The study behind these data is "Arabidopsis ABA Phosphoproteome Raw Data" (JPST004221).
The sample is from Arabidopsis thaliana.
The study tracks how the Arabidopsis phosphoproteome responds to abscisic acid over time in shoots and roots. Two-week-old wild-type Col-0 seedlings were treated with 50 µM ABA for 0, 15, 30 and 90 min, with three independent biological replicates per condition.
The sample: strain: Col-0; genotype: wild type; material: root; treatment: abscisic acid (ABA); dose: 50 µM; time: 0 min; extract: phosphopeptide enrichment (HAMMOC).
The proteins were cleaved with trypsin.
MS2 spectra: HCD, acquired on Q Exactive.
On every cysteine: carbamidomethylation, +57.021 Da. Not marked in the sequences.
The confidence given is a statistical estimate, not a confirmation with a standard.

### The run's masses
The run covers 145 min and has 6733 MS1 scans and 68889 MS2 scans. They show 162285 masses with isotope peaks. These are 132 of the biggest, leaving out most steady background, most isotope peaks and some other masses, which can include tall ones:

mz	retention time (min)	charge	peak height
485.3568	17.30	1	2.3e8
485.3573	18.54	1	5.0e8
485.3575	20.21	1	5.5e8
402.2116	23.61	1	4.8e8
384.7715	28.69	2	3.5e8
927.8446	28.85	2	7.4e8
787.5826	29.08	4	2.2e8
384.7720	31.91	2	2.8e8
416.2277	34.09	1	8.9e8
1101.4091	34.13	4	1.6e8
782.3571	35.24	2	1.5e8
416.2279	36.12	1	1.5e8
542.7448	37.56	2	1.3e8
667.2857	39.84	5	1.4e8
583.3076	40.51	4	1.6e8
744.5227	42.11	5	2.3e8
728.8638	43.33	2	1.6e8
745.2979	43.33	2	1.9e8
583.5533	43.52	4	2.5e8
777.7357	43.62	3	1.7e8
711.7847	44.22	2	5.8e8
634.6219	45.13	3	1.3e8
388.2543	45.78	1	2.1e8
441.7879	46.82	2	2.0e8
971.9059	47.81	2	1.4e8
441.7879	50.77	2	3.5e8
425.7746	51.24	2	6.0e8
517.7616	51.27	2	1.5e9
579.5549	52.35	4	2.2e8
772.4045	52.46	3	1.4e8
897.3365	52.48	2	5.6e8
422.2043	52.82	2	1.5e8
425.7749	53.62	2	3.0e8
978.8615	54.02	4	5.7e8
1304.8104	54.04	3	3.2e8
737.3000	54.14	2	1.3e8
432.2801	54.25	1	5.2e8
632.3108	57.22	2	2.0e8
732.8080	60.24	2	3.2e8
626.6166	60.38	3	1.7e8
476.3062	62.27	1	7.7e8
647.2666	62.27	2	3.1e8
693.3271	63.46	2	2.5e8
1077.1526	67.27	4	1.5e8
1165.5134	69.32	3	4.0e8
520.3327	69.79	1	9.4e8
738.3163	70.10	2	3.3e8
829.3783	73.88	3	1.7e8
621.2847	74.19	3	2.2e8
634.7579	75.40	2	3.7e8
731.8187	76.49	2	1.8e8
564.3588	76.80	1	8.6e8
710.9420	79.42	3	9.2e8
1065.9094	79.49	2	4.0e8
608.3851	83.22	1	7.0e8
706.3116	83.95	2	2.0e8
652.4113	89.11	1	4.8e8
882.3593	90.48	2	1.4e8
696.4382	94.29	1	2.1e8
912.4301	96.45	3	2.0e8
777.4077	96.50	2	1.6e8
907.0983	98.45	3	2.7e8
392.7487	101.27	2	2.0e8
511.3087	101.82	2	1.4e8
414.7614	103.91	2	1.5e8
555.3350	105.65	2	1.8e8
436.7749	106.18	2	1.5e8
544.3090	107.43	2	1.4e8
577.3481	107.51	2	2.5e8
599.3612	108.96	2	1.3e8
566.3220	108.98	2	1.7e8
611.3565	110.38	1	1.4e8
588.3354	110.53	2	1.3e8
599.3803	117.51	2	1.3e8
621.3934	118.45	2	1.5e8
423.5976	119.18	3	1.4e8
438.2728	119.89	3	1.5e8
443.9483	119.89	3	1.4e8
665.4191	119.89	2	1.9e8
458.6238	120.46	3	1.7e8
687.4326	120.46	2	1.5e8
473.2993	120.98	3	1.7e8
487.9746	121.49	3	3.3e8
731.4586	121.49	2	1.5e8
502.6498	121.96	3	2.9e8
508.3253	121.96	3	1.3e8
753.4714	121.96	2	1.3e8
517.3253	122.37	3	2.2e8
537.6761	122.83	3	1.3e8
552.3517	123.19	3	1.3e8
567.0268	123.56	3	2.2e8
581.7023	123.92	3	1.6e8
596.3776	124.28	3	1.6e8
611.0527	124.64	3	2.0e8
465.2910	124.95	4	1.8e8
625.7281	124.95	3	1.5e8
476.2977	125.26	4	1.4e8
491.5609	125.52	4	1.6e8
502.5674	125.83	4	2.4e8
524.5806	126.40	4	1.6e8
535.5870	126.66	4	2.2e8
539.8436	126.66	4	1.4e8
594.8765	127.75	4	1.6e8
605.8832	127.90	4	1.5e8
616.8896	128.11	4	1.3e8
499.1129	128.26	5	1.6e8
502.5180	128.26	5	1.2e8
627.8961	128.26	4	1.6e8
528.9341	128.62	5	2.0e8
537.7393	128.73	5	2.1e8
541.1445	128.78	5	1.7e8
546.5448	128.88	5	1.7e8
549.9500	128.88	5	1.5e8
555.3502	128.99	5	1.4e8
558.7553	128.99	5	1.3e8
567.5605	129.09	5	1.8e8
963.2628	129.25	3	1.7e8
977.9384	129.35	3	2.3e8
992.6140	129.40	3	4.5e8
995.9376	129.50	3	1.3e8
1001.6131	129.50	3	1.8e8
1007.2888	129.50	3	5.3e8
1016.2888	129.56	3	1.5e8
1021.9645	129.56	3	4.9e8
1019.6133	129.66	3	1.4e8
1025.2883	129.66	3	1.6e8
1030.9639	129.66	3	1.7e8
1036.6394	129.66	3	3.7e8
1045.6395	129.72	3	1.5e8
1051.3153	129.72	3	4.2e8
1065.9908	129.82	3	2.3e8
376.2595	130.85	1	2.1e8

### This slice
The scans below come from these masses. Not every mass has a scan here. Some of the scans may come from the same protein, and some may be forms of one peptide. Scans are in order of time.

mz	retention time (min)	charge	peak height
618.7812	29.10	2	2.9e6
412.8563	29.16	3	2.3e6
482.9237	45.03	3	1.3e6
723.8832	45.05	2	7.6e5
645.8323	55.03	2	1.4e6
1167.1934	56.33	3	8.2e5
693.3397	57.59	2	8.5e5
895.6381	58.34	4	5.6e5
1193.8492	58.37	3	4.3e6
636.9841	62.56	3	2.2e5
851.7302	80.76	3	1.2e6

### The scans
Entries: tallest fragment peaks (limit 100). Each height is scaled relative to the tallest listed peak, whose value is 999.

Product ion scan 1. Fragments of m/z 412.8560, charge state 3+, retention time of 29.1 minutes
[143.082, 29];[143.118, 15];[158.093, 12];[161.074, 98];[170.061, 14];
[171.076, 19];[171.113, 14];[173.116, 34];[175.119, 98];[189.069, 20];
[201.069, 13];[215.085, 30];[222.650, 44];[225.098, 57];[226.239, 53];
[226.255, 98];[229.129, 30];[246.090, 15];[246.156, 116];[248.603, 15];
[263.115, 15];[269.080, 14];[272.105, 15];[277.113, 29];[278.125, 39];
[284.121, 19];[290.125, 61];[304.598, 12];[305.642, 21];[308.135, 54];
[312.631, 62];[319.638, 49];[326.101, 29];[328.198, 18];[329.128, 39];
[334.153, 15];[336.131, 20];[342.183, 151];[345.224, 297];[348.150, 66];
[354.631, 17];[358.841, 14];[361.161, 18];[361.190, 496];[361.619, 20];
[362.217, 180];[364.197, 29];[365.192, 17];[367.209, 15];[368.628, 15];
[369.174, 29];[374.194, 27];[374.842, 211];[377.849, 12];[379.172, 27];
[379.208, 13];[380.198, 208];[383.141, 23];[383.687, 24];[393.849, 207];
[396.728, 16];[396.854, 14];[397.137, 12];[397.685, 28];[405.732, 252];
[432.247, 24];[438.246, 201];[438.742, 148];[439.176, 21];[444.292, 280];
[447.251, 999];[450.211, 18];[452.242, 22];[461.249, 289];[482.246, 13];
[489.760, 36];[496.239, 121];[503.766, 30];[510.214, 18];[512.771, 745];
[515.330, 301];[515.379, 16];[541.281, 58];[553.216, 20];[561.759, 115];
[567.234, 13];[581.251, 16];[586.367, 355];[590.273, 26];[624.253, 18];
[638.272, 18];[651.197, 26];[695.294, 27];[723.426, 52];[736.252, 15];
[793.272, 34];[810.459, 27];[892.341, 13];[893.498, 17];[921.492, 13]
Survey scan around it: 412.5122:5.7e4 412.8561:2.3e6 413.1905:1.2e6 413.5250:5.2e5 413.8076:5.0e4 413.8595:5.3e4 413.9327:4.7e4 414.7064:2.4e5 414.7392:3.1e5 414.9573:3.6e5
Interpreted peaks: {"175.119": "y1+", "246.156": "y2+", "345.224": "y3+", "173.116": "y3++", "444.292": "y4+", "222.650": "y4++", "515.330": "y5+", "586.367": "y6+", "723.426": "y7+", "362.217": "y7++", "810.459": "y8+", "405.732": "y8++", "496.239": "y9++", "561.759": "y10++", "374.842": "y10+++", "590.273": "y11++", "393.849": "y11+++", "246.090": "b3+", "651.197": "b6+", "326.101": "b6++", "361.619": "b7++", "793.272": "b8+", "397.137": "b8++", "892.341": "b9+", "158.093": "y1-NH3+", "229.129": "y2-NH3+", "328.198": "y3-NH3+", "396.728": "y8-H2O++", "893.498": "y9-H3PO4+", "447.251": "y9-H3PO4++", "512.771": "y10-H3PO4++", "541.281": "y11-H3PO4++", "329.128": "b4-H3PO4+", "553.216": "b6-H3PO4+", "277.113": "b6-H3PO4++", "624.253": "b7-H3PO4+", "312.631": "b7-H3PO4++", "695.294": "b8-H3PO4+", "348.150": "b8-H3PO4++", "397.685": "b9-H3PO4++", "380.198": "p-H3PO4+++", "143.082": "int(AA)", "143.118": "int(AV-CO)", "161.074": "int(GM-CO)", "171.113": "int(AV)", "189.069": "int(GM)", "225.098": "int(SH)", "379.208": "int(HAAV)"}
Proposed peptide: GGMT(ph)SHAAVVAR
How sure: 0.85
Other candidates: GGMTS(ph)HAAVVAR (0.15)
From: Pyruvate, phosphate dikinase 1, chloroplastic (PPDK, O23404)

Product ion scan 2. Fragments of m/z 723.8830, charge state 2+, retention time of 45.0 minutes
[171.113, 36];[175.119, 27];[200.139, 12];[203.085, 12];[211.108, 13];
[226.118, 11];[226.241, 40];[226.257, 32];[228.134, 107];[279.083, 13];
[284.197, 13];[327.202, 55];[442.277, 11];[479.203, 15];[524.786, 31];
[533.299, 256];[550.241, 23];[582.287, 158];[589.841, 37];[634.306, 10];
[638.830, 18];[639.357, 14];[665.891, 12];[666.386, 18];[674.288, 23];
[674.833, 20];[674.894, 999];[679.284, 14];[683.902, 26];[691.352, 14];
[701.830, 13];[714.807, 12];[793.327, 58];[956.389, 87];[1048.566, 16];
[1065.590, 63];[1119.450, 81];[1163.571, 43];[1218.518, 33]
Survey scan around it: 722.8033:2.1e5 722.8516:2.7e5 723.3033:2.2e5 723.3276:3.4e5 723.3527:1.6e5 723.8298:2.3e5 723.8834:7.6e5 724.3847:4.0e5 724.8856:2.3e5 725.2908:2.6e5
Interpreted peaks: {"175.119": "y1+", "1163.571": "y9+", "582.287": "y9++", "638.830": "y10++", "171.113": "b2+", "284.197": "b3+", "1065.590": "y9-H3PO4+", "533.299": "y9-H3PO4++", "589.841": "y10-H3PO4++", "674.894": "p-H3PO4++", "226.118": "int(PQ)"}
Proposed peptide: VAIPQAQQS(ph)LRR
How sure: 0.90
Other candidates: nothing close
From: Sphingoid long-chain bases kinase 1 (LCBK1, Q9LRB0)

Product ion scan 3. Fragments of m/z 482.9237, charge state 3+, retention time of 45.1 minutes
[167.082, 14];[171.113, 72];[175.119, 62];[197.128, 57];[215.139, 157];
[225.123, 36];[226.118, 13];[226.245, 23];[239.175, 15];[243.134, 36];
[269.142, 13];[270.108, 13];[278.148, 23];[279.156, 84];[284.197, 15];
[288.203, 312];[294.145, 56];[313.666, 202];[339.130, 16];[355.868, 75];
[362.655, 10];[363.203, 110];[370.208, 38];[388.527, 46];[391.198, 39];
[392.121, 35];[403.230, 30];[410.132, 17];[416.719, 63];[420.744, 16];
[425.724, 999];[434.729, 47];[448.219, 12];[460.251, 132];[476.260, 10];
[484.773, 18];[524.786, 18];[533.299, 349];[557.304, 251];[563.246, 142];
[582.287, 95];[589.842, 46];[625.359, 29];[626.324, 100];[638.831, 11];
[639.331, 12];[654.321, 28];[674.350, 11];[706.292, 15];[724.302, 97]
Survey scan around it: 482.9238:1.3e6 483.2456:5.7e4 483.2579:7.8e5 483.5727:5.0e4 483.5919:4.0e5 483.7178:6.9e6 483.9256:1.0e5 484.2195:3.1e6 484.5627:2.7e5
The same neutral mass as scan 2, at another charge and at about the same time. Recurring here: that scan's b2+, b3+, y1+, y9++ and y10++.
Interpreted peaks: {"175.119": "y1+", "582.287": "y9++", "388.527": "y9+++", "638.831": "y10++", "674.350": "y11++", "171.113": "b2+", "284.197": "b3+", "420.744": "y7-H3PO4++", "484.773": "y8-H3PO4++", "533.299": "y9-H3PO4++", "589.842": "y10-H3PO4++", "625.359": "y11-H3PO4++", "639.331": "y10++ 13C"}
Proposed peptide: VAIPQAQQS(ph)LRR
How sure: 0.99
Other candidates: nothing close
From: Sphingoid long-chain bases kinase 1 (LCBK1, Q9LRB0)

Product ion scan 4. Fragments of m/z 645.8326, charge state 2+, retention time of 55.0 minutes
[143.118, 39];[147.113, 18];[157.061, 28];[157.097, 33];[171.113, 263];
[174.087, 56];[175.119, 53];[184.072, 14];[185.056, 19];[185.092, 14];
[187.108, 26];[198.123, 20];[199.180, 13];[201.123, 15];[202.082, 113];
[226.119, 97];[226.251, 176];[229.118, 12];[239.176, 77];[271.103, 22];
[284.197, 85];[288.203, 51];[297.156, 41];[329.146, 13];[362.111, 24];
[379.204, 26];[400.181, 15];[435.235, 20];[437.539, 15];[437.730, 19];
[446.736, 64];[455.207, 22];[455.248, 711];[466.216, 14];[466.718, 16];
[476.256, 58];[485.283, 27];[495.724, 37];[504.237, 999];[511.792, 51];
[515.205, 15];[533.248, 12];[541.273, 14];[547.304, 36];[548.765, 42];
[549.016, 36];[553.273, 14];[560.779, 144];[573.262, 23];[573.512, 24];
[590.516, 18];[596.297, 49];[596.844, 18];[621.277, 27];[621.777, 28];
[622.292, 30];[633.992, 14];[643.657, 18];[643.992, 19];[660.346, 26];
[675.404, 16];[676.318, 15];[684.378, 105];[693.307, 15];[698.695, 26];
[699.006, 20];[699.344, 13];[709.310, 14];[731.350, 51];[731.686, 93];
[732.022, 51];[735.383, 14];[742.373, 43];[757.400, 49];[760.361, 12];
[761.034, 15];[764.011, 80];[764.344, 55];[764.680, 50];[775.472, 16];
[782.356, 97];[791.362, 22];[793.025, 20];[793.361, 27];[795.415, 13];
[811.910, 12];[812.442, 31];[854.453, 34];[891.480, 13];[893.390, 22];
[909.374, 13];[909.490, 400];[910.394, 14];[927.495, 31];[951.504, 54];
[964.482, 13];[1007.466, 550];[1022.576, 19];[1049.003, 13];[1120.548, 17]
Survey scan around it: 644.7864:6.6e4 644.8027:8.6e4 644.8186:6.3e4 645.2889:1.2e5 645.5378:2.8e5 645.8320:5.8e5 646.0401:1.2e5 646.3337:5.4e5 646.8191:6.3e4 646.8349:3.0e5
Compared with scan 3, this peptide measures about 156.10 Da lighter. Recurring here: that scan's b2+, b3+ and y1+. Shifted by that mass, divided by the ion's charge: scan 3's y9++ to 504.237 (y8++ here), y10++ to 560.779 (y9++ here), y11++ to 596.297 (y10++ here).
Interpreted peaks: {"175.119": "y1+", "288.203": "y2+", "782.356": "y6+", "1007.466": "y8+", "504.237": "y8++", "1120.548": "y9+", "560.779": "y9++", "596.297": "y10++", "171.113": "b2+", "284.197": "b3+", "485.283": "y4-H3PO4+", "693.307": "y5-H2O+", "684.378": "y6-H3PO4+", "764.344": "y6-H2O+", "812.442": "y7-H3PO4+", "893.390": "y7-NH3+", "909.490": "y8-H3PO4+", "455.248": "y8-H3PO4++", "495.724": "y8-NH3++", "1022.576": "y9-H3PO4+", "511.792": "y9-H3PO4++", "547.304": "y10-H3PO4++", "143.118": "a2+", "596.844": "p-H3PO4++", "198.123": "int(PQ-CO)", "226.119": "int(PQ)", "297.156": "int(PQA)", "553.273": "int(PQAQQ)"}
Proposed peptide: VAIPQAQQS(ph)LR
How sure: 0.99
Other candidates: nothing close
From: Sphingoid long-chain bases kinase 1 (LCBK1, Q9LRB0)

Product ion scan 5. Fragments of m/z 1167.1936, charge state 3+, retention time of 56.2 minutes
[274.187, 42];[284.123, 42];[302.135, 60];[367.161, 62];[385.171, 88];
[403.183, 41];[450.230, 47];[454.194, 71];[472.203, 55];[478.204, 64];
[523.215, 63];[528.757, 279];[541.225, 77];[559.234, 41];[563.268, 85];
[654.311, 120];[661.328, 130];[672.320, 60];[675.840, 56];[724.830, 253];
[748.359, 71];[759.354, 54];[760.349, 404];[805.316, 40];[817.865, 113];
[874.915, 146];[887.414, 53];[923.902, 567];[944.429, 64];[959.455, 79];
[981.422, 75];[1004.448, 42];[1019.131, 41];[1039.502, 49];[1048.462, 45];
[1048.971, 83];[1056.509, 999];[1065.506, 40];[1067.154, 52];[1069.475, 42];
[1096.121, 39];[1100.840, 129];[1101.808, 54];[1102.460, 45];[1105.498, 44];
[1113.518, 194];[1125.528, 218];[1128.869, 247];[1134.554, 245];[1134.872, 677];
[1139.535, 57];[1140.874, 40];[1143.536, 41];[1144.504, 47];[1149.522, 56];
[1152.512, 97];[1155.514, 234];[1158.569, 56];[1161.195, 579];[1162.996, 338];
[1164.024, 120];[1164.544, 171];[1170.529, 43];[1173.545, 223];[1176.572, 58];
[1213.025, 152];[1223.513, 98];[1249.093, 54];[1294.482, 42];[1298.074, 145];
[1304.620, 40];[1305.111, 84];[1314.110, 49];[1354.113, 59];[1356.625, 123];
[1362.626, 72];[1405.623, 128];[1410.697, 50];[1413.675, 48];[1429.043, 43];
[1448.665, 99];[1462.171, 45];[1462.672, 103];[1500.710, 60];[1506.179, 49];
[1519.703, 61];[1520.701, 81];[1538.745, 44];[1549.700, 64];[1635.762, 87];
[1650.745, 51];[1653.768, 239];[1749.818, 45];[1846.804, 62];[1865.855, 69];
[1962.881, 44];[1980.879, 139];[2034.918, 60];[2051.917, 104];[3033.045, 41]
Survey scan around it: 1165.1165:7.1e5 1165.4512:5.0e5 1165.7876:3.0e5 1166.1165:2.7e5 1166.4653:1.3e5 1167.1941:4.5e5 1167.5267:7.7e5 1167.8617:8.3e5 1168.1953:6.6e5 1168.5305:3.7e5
Interpreted peaks: {"450.230": "y4+", "661.328": "y6+", "748.359": "y7+", "959.455": "y9+", "1056.509": "y10+", "528.757": "y10++", "1223.513": "y11+", "1448.665": "y13+", "724.830": "y13++", "1519.703": "y14+", "760.349": "y14++", "817.865": "y15++", "1846.804": "y17+", "923.902": "y17++", "981.422": "y18++", "1213.025": "y22++", "1298.074": "y24++", "1405.623": "y26++", "1462.171": "y27++", "302.135": "b3+", "403.183": "b4+", "1176.572": "b12+", "1410.697": "b14+", "1538.745": "b15+", "1653.768": "b16+", "1865.855": "b18+", "1980.879": "b19+", "2051.917": "b20+", "1125.528": "y11-H3PO4+", "563.268": "y11-H3PO4++", "675.840": "y13-H3PO4++", "874.915": "y17-H3PO4++", "1113.518": "y21-H3PO4++", "1249.093": "y24-H3PO4++", "1356.625": "y26-H3PO4++", "284.123": "b3-H2O+", "385.171": "b4-H2O+", "472.203": "b5-H2O+", "559.234": "b6-H2O+", "672.320": "b7-H2O+", "759.354": "b8-H2O+", "887.414": "b9-H2O+", "944.429": "b10-H2O+", "1158.569": "b12-H2O+", "1635.762": "b16-H2O+", "1962.881": "b19-H2O+", "1173.545": "b23-H3PO4++", "1161.195": "p-H2O+++", "478.204": "int(PHQD)", "1462.672": "y27++ 13C", "1520.701": "y14+ 13C"}
Proposed peptide: EATTSSLSQGLTPHQDPDDAPKS(ph)PPNSPNSSTR
How sure: 0.99
Other candidates: nothing close
From: Protein LIKE COV 2 (LCV2, Q9C8C1)

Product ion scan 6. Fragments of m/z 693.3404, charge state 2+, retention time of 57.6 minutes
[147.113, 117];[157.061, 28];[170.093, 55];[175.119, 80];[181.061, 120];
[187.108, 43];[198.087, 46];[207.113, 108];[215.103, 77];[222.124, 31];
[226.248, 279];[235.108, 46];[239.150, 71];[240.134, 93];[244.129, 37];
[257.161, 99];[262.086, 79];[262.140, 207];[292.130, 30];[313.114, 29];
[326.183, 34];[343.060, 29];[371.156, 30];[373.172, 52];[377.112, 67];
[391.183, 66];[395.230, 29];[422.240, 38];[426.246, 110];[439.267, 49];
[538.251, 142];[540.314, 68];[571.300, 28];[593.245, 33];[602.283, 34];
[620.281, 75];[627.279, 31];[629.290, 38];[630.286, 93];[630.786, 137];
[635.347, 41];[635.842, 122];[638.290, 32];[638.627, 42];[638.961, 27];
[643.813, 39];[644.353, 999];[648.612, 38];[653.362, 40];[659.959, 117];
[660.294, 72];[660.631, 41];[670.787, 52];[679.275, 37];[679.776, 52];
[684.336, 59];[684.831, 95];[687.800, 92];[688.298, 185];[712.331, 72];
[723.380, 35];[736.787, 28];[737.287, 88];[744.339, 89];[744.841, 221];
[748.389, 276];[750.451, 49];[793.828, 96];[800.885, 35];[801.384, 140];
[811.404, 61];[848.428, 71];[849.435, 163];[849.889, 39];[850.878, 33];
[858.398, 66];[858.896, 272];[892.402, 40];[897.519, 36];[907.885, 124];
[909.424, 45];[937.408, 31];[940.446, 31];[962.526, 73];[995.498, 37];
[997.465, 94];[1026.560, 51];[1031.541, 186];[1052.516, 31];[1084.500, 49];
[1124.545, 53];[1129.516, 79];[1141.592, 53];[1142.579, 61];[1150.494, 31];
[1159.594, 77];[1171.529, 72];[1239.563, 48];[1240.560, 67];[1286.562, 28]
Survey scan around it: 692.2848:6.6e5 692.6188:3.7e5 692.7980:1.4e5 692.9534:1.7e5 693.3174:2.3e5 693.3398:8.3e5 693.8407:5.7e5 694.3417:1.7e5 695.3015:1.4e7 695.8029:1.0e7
Interpreted peaks: {"147.113": "y1+", "262.140": "y2+", "391.183": "y3+", "538.251": "y4+", "748.389": "y6+", "849.435": "y7+", "962.526": "y8+", "1129.516": "y9+", "629.290": "y10++", "257.161": "b2+", "638.290": "b5+", "848.428": "b7+", "995.498": "b8+", "1124.545": "b9+", "1239.563": "b10+", "620.281": "b10++", "244.129": "y2-H2O+", "373.172": "y3-H2O+", "1031.541": "y9-H3PO4+", "1159.594": "y10-H3PO4+", "1240.560": "y10-NH3+", "239.150": "b2-H2O+", "240.134": "b2-NH3+", "326.183": "b3-H3PO4+", "439.267": "b4-H3PO4+", "540.314": "b5-H3PO4+", "750.451": "b7-H3PO4+", "897.519": "b8-H3PO4+", "1026.560": "b9-H3PO4+", "1141.592": "b10-H3PO4+", "571.300": "b10-H3PO4++", "644.353": "p-H3PO4++", "684.336": "p-H2O++", "684.831": "p-NH3++", "602.283": "int(PIFED)"}
Proposed peptide: KQS(ph)ITPIFEDK
How sure: 0.98
Other candidates: nothing close
From: Sphingoid long-chain bases kinase 1 (LCBK1, Q9LRB0)

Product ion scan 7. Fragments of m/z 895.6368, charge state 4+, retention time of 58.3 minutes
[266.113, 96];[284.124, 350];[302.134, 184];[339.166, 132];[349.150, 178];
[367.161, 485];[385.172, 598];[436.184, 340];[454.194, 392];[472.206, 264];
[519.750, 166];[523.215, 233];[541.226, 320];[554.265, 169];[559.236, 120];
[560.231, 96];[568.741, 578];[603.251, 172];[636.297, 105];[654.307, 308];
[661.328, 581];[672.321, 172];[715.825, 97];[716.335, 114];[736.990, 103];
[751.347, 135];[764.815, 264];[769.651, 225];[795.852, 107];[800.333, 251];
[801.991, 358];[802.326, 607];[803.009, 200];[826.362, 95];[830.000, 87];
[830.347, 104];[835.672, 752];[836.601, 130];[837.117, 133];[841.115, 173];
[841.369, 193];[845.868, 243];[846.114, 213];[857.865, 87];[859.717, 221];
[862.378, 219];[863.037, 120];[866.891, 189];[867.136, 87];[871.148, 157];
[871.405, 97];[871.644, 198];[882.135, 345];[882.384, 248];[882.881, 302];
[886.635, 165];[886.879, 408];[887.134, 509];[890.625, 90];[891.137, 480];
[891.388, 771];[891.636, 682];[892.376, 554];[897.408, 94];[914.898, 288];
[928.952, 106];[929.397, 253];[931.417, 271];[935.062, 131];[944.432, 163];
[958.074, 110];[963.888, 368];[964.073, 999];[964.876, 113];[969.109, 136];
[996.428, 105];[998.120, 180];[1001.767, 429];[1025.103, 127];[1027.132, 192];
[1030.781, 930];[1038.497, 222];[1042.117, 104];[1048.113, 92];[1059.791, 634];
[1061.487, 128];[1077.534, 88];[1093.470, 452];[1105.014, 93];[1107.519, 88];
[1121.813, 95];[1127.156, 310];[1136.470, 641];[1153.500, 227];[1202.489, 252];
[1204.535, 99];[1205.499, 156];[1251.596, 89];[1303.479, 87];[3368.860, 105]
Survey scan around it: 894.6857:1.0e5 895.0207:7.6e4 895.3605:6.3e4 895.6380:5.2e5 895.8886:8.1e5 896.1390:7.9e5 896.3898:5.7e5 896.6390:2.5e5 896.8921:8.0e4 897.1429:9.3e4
Compared with scan 5, the neutral mass is about 79.96 Da heavier. The peaks in common include that scan's b3+ and y6+. Shifted by that mass, divided by the ion's charge: scan 5's y10+ to 1136.470, y10++ to 568.741, y11+ to 1303.479, y13++ to 764.815, y14++ to 800.333.
Interpreted peaks: {"661.328": "y6+", "1136.470": "y10+", "568.741": "y10++", "1303.479": "y11+", "764.815": "y13++", "800.333": "y14++", "963.888": "y17++", "769.651": "y20+++", "1202.489": "y21++", "801.991": "y21+++", "835.672": "y22+++", "892.376": "y24+++", "935.062": "y25+++", "964.073": "y26+++", "1001.767": "y27+++", "1030.781": "y28+++", "1059.791": "y29+++", "1093.470": "y30+++", "1127.156": "y31+++", "302.134": "b3+", "1038.497": "y10-H3PO4+", "519.750": "y10-H3PO4++", "560.231": "y10-NH3++", "1205.499": "y11-H3PO4+", "603.251": "y11-H3PO4++", "715.825": "y13-H3PO4++", "751.347": "y14-H3PO4++", "914.898": "y17-H3PO4++", "1153.500": "y21-H3PO4++", "284.124": "b3-H2O+", "385.172": "b4-H2O+", "472.206": "b5-H2O+", "559.236": "b6-H2O+", "672.321": "b7-H2O+", "944.432": "b10-H2O+", "871.148": "p-H3PO4++++", "891.137": "p-H2O++++", "891.388": "p-NH3++++", "802.326": "y21+++ 13C", "871.405": "p-H3PO4++++ 13C", "891.636": "p-NH3++++ 13C"}
Proposed peptide: EATTSSLSQGLTPHQDPDDAPKS(ph)PPNS(ph)PNSSTR
How sure: 0.99
Other candidates: nothing close
From: Protein LIKE COV 2 (LCV2, Q9C8C1)

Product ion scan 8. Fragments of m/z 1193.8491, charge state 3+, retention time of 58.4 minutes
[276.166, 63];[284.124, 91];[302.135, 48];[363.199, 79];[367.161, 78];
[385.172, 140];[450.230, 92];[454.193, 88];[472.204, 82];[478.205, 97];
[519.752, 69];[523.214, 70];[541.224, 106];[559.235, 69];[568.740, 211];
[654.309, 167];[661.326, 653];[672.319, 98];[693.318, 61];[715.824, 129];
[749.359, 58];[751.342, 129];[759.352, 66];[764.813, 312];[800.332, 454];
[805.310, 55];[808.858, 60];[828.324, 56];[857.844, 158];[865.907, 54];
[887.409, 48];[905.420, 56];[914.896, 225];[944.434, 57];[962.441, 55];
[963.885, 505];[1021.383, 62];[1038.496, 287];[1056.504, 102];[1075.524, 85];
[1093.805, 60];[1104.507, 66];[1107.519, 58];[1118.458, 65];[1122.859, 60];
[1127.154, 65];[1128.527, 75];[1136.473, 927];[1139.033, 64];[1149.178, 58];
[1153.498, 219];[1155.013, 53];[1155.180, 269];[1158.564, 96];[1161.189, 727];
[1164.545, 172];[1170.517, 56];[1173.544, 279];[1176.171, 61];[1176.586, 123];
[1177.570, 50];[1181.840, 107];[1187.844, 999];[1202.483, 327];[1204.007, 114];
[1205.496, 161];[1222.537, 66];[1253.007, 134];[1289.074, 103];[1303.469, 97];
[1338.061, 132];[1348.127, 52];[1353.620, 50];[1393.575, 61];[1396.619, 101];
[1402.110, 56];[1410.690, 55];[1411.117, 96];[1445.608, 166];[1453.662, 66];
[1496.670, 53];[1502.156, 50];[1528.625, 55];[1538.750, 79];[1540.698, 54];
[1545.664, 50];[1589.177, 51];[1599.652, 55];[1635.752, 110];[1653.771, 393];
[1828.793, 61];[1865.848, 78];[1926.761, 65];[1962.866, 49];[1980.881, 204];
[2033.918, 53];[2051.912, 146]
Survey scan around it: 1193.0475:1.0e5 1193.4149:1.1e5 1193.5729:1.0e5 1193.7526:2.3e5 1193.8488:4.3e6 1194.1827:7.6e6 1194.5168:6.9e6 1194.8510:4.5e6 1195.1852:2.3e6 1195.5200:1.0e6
The same neutral mass as scan 7, at another charge and at about the same time. The peaks in common include that scan's y10+, y10++, y11+, y13++, y14++, y17++, y21++ and y31+++.
Interpreted peaks: {"276.166": "y2+", "363.199": "y3+", "450.230": "y4+", "661.326": "y6+", "828.324": "y7+", "1136.473": "y10+", "568.740": "y10++", "1303.469": "y11+", "1528.625": "y13+", "764.813": "y13++", "1599.652": "y14+", "800.332": "y14++", "857.844": "y15++", "1926.761": "y17+", "963.885": "y17++", "1202.483": "y21++", "1253.007": "y22++", "1338.061": "y24++", "1445.608": "y26++", "1502.156": "y27++", "1545.664": "y28++", "1589.177": "y29++", "1127.154": "y31+++", "302.135": "b3+", "905.420": "b9+", "962.441": "b10+", "1075.524": "b11+", "1410.690": "b14+", "1538.750": "b15+", "1653.771": "b16+", "1865.848": "b18+", "1980.881": "b19+", "2051.912": "b20+", "1139.033": "b22++", "1222.537": "b23++", "1038.496": "y10-H3PO4+", "1118.458": "y10-H2O+", "519.752": "y10-H3PO4++", "1205.496": "y11-H3PO4+", "715.824": "y13-H3PO4++", "751.342": "y14-H3PO4++", "808.858": "y15-H3PO4++", "1828.793": "y17-H3PO4+", "914.896": "y17-H3PO4++", "1153.498": "y21-H3PO4++", "1204.007": "y22-H3PO4++", "1289.074": "y24-H3PO4++", "1393.575": "y25-NH3++", "1396.619": "y26-H3PO4++", "1496.670": "y28-H3PO4++", "284.124": "b3-H2O+", "385.172": "b4-H2O+", "472.204": "b5-H2O+", "559.235": "b6-H2O+", "672.319": "b7-H2O+", "759.352": "b8-H2O+", "887.409": "b9-H2O+", "944.434": "b10-H2O+", "1158.564": "b12-H2O+", "1635.752": "b16-H2O+", "1962.866": "b19-H2O+", "2033.918": "b20-H2O+", "1173.544": "b23-H3PO4++", "1411.117": "b27-H3PO4++", "1161.189": "p-H3PO4+++", "1187.844": "p-H2O+++", "478.205": "int(PHQD)"}
Proposed peptide: EATTSSLSQGLTPHQDPDDAPKS(ph)PPNS(ph)PNSSTR
How sure: 0.99
Other candidates: nothing close
From: Protein LIKE COV 2 (LCV2, Q9C8C1)

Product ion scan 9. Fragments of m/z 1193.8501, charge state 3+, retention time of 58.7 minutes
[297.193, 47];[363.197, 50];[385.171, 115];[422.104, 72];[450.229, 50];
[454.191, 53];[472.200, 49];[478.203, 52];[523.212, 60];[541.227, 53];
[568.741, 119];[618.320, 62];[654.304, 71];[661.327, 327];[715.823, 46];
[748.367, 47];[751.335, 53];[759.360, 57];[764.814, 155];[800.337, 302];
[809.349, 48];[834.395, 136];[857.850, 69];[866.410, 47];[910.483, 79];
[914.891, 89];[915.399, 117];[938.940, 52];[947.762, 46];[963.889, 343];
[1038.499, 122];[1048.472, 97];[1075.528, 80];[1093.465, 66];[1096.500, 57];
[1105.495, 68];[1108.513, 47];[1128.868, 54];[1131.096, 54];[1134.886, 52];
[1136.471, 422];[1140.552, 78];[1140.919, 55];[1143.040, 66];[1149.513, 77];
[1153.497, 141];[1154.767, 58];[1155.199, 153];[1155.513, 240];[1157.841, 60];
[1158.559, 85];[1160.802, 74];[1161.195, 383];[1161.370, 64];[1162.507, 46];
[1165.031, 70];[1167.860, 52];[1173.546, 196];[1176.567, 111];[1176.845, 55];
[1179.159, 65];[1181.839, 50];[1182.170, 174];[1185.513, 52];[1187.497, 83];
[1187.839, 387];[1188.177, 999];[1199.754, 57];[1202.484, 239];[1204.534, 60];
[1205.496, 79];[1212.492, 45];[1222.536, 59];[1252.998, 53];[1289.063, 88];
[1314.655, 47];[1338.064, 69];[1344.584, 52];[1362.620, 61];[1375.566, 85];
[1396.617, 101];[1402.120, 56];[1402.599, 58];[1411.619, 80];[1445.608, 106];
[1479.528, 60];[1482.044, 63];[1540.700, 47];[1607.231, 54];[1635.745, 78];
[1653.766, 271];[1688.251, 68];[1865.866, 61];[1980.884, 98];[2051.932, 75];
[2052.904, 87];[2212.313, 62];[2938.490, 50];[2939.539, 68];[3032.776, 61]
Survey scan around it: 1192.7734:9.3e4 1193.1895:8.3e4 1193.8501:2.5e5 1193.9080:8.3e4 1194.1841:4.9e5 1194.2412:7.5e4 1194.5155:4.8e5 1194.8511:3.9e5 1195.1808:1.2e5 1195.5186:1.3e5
Same precursor as scan 8 and at about the same time. Recurring here: scan 8's y13++, y14++, y15++, y17++, y21++, y22++, y24++ and y26++.
Interpreted peaks: {"363.197": "y3+", "450.229": "y4+", "661.327": "y6+", "1136.471": "y10+", "568.741": "y10++", "764.814": "y13++", "800.337": "y14++", "857.850": "y15++", "963.889": "y17++", "1202.484": "y21++", "1252.998": "y22++", "1338.064": "y24++", "1445.608": "y26++", "1075.528": "b11+", "1176.567": "b12+", "1653.766": "b16+", "1865.866": "b18+", "1980.884": "b19+", "2051.932": "b20+", "1222.536": "b23++", "1038.499": "y10-H3PO4+", "1205.496": "y11-H3PO4+", "715.823": "y13-H3PO4++", "751.335": "y14-H3PO4++", "914.891": "y17-H3PO4++", "1153.497": "y21-H3PO4++", "1289.063": "y24-H3PO4++", "1396.617": "y26-H3PO4++", "385.171": "b4-H2O+", "472.200": "b5-H2O+", "759.360": "b8-H2O+", "1158.559": "b12-H2O+", "1635.745": "b16-H2O+", "1173.546": "b23-H3PO4++", "1161.195": "p-H3PO4+++", "1187.839": "p-H2O+++", "1188.177": "p-NH3+++", "297.193": "int(APK)", "478.203": "int(PHQD)", "915.399": "y17-H3PO4++ 13C"}
Proposed peptide: EATTSSLSQGLTPHQDPDDAPKS(ph)PPNS(ph)PNSSTR
How sure: 0.90
Other candidates: nothing close
From: Protein LIKE COV 2 (LCV2, Q9C8C1)

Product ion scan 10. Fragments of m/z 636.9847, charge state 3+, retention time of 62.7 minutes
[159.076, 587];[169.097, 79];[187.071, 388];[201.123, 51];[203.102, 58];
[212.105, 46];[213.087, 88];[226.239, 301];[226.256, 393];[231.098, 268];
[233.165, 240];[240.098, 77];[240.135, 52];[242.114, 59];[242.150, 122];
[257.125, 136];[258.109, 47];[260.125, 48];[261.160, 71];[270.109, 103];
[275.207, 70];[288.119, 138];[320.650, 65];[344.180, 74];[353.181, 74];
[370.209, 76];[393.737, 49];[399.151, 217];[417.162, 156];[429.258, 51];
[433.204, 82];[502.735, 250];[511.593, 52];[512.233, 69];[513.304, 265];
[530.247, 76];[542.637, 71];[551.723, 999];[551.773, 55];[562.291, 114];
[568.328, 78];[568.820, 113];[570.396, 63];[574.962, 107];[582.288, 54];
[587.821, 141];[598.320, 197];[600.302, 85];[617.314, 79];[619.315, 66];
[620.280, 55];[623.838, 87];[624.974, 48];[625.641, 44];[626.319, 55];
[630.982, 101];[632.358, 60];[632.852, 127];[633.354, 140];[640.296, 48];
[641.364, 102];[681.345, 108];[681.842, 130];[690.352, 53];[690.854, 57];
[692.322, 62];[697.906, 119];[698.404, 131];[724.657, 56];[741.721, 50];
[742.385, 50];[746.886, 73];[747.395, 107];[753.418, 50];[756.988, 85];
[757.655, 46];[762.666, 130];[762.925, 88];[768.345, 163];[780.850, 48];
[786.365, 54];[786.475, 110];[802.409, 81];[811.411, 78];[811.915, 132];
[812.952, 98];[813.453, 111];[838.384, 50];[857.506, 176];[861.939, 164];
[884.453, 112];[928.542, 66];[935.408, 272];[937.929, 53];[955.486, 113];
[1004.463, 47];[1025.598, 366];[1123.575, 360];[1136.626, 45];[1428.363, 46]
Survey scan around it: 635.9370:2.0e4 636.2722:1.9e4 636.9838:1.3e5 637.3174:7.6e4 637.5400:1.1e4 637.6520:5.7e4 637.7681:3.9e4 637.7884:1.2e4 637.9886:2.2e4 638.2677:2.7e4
Interpreted peaks: {"275.207": "y2+", "884.453": "y7+", "955.486": "y8+", "1123.575": "y10+", "562.291": "y10++", "626.319": "y11++", "690.352": "y12++", "746.886": "y13++", "811.411": "y14++", "861.939": "y15++", "574.962": "y15+++", "187.071": "b2+", "288.119": "b3+", "417.162": "b4+", "530.247": "b5+", "786.365": "b7+", "570.396": "y5-H3PO4+", "786.475": "y7-H3PO4+", "393.737": "y7-H3PO4++", "857.506": "y8-H3PO4+", "429.258": "y8-H3PO4++", "928.542": "y9-H3PO4+", "1025.598": "y10-H3PO4+", "513.304": "y10-H3PO4++", "617.314": "y11-H2O++", "641.364": "y12-H3PO4++", "681.345": "y12-H2O++", "681.842": "y12-NH3++", "697.906": "y13-H3PO4++", "802.409": "y14-H2O++", "812.952": "y15-H3PO4++", "270.109": "b3-H2O+", "399.151": "b4-H2O+", "512.233": "b5-H2O+", "640.296": "b6-H2O+", "768.345": "b7-H2O+", "159.076": "a2+", "260.125": "a3+", "630.982": "p-H2O+++", "169.097": "int(PA)", "203.102": "int(TE-CO)", "213.087": "int(TE-H2O)", "231.098": "int(TE)", "240.135": "int(PAA)", "242.150": "int(IQ)", "257.125": "int(QQ)", "344.180": "int(TEI)", "370.209": "int(IQQ)", "690.854": "y12++ 13C", "698.404": "y13-H3PO4++ 13C", "811.915": "y14++ 13C", "813.453": "y15-H3PO4++ 13C"}
Proposed peptide: DATEIQQPAATDIS(ph)IKK
How sure: 0.90
Other candidates: DATEIQQPAAT(ph)DISIKK (0.05)
From: Sphingoid long-chain bases kinase 1 (LCBK1, Q9LRB0)

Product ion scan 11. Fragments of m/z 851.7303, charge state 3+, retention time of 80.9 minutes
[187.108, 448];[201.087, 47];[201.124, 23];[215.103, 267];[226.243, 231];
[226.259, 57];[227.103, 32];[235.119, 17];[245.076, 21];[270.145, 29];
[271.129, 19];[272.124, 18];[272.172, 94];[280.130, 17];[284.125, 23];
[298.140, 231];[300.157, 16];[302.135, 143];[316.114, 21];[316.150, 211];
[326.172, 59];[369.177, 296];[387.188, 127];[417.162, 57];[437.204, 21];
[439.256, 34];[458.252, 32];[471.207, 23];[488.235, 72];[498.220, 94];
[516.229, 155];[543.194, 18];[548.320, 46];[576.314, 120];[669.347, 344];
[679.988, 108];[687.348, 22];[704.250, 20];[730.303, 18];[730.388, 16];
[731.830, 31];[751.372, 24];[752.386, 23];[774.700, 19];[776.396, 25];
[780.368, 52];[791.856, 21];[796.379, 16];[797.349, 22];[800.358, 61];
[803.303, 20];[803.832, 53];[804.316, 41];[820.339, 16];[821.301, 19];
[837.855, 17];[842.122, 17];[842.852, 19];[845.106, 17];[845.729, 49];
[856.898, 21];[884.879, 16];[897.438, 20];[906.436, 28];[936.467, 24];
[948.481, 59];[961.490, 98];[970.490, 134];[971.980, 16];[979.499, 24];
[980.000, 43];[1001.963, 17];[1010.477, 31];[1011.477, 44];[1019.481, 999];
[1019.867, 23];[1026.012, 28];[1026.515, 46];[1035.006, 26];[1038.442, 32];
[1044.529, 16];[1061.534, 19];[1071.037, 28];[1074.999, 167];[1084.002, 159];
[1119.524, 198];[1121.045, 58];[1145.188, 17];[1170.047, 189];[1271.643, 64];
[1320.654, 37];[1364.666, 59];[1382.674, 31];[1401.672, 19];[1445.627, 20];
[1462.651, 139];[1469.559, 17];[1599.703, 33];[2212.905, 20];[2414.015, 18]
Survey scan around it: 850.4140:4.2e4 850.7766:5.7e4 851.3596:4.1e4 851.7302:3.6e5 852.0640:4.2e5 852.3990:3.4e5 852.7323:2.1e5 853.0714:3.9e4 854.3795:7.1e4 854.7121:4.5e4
Interpreted peaks: {"272.172": "y2+", "458.252": "y3+", "669.347": "y5+", "1038.442": "y8+", "1462.651": "y12+", "731.830": "y12++", "1599.703": "y13+", "800.358": "y13++", "856.898": "y14++", "906.436": "y15++", "1019.481": "y17++", "1084.002": "y18++", "1119.524": "y19++", "1170.047": "y20++", "780.368": "y20+++", "215.103": "b2+", "316.150": "b3+", "387.188": "b4+", "516.229": "b5+", "752.386": "y6-H3PO4+", "1364.666": "y12-H3PO4+", "1445.627": "y12-NH3+", "751.372": "y13-H3PO4++", "970.490": "y17-H3PO4++", "1010.477": "y17-H2O++", "1035.006": "y18-H3PO4++", "1074.999": "y18-H2O++", "298.140": "b3-H2O+", "369.177": "b4-H2O+", "498.220": "b5-H2O+", "936.467": "b9-H2O+", "187.108": "a2+", "488.235": "a5+", "845.729": "p-H2O+++", "201.087": "int(AE)", "201.124": "int(VT)", "227.103": "int(EP)", "235.119": "int(HP)", "284.125": "int(TAE-H2O)", "302.135": "int(TAE)", "326.172": "int(PEV)", "439.256": "int(PEVI)", "576.314": "int(PEVIH)"}
Proposed peptide: DVTAEPEVIHPQAQSTT(ph)PNWPR
How sure: 0.70
Other candidates: DVTAEPEVIHPQAQS(ph)TTPNWPR (0.15); DVTAEPEVIHPQAQST(ph)TPNWPR (0.10)
From: Sphingoid long-chain bases kinase 1 (LCBK1, Q9LRB0)

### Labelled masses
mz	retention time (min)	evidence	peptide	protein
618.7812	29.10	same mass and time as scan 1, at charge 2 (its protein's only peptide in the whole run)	GGMT(ph)SHAAVVAR (site uncertain)	PPDK (rests on one peptide)
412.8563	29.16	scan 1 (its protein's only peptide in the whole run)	GGMT(ph)SHAAVVAR (site uncertain)	PPDK (rests on one peptide)
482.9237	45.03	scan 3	VAIPQAQQS(ph)LRR	LCBK1
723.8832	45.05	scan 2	VAIPQAQQS(ph)LRR	LCBK1
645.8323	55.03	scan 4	VAIPQAQQS(ph)LR	LCBK1
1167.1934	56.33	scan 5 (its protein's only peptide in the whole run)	EATTSSLSQGLTPHQDPDDAPKS(ph)PPNSPNSSTR	LCV2 (rests on one peptide)
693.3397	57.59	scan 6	KQS(ph)ITPIFEDK	LCBK1
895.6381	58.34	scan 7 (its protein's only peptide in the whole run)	EATTSSLSQGLTPHQDPDDAPKS(ph)PPNS(ph)PNSSTR	LCV2 (rests on one peptide)
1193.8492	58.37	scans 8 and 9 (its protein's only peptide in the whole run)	EATTSSLSQGLTPHQDPDDAPKS(ph)PPNS(ph)PNSSTR	LCV2 (rests on one peptide)
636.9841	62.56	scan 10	DATEIQQPAATDIS(ph)IKK (site uncertain)	LCBK1
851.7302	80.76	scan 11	DVTAEPEVIHPQAQSTT(ph)PNWPR (site uncertain)	LCBK1

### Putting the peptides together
- Scans 2, 3, 4, 6, 10 and 11: 5 peptides of Sphingoid long-chain bases kinase 1 (LCBK1, Q9LRB0). These scans cover residues 14-25, 110-126, 528-549 and 631-641 of its 763 residues.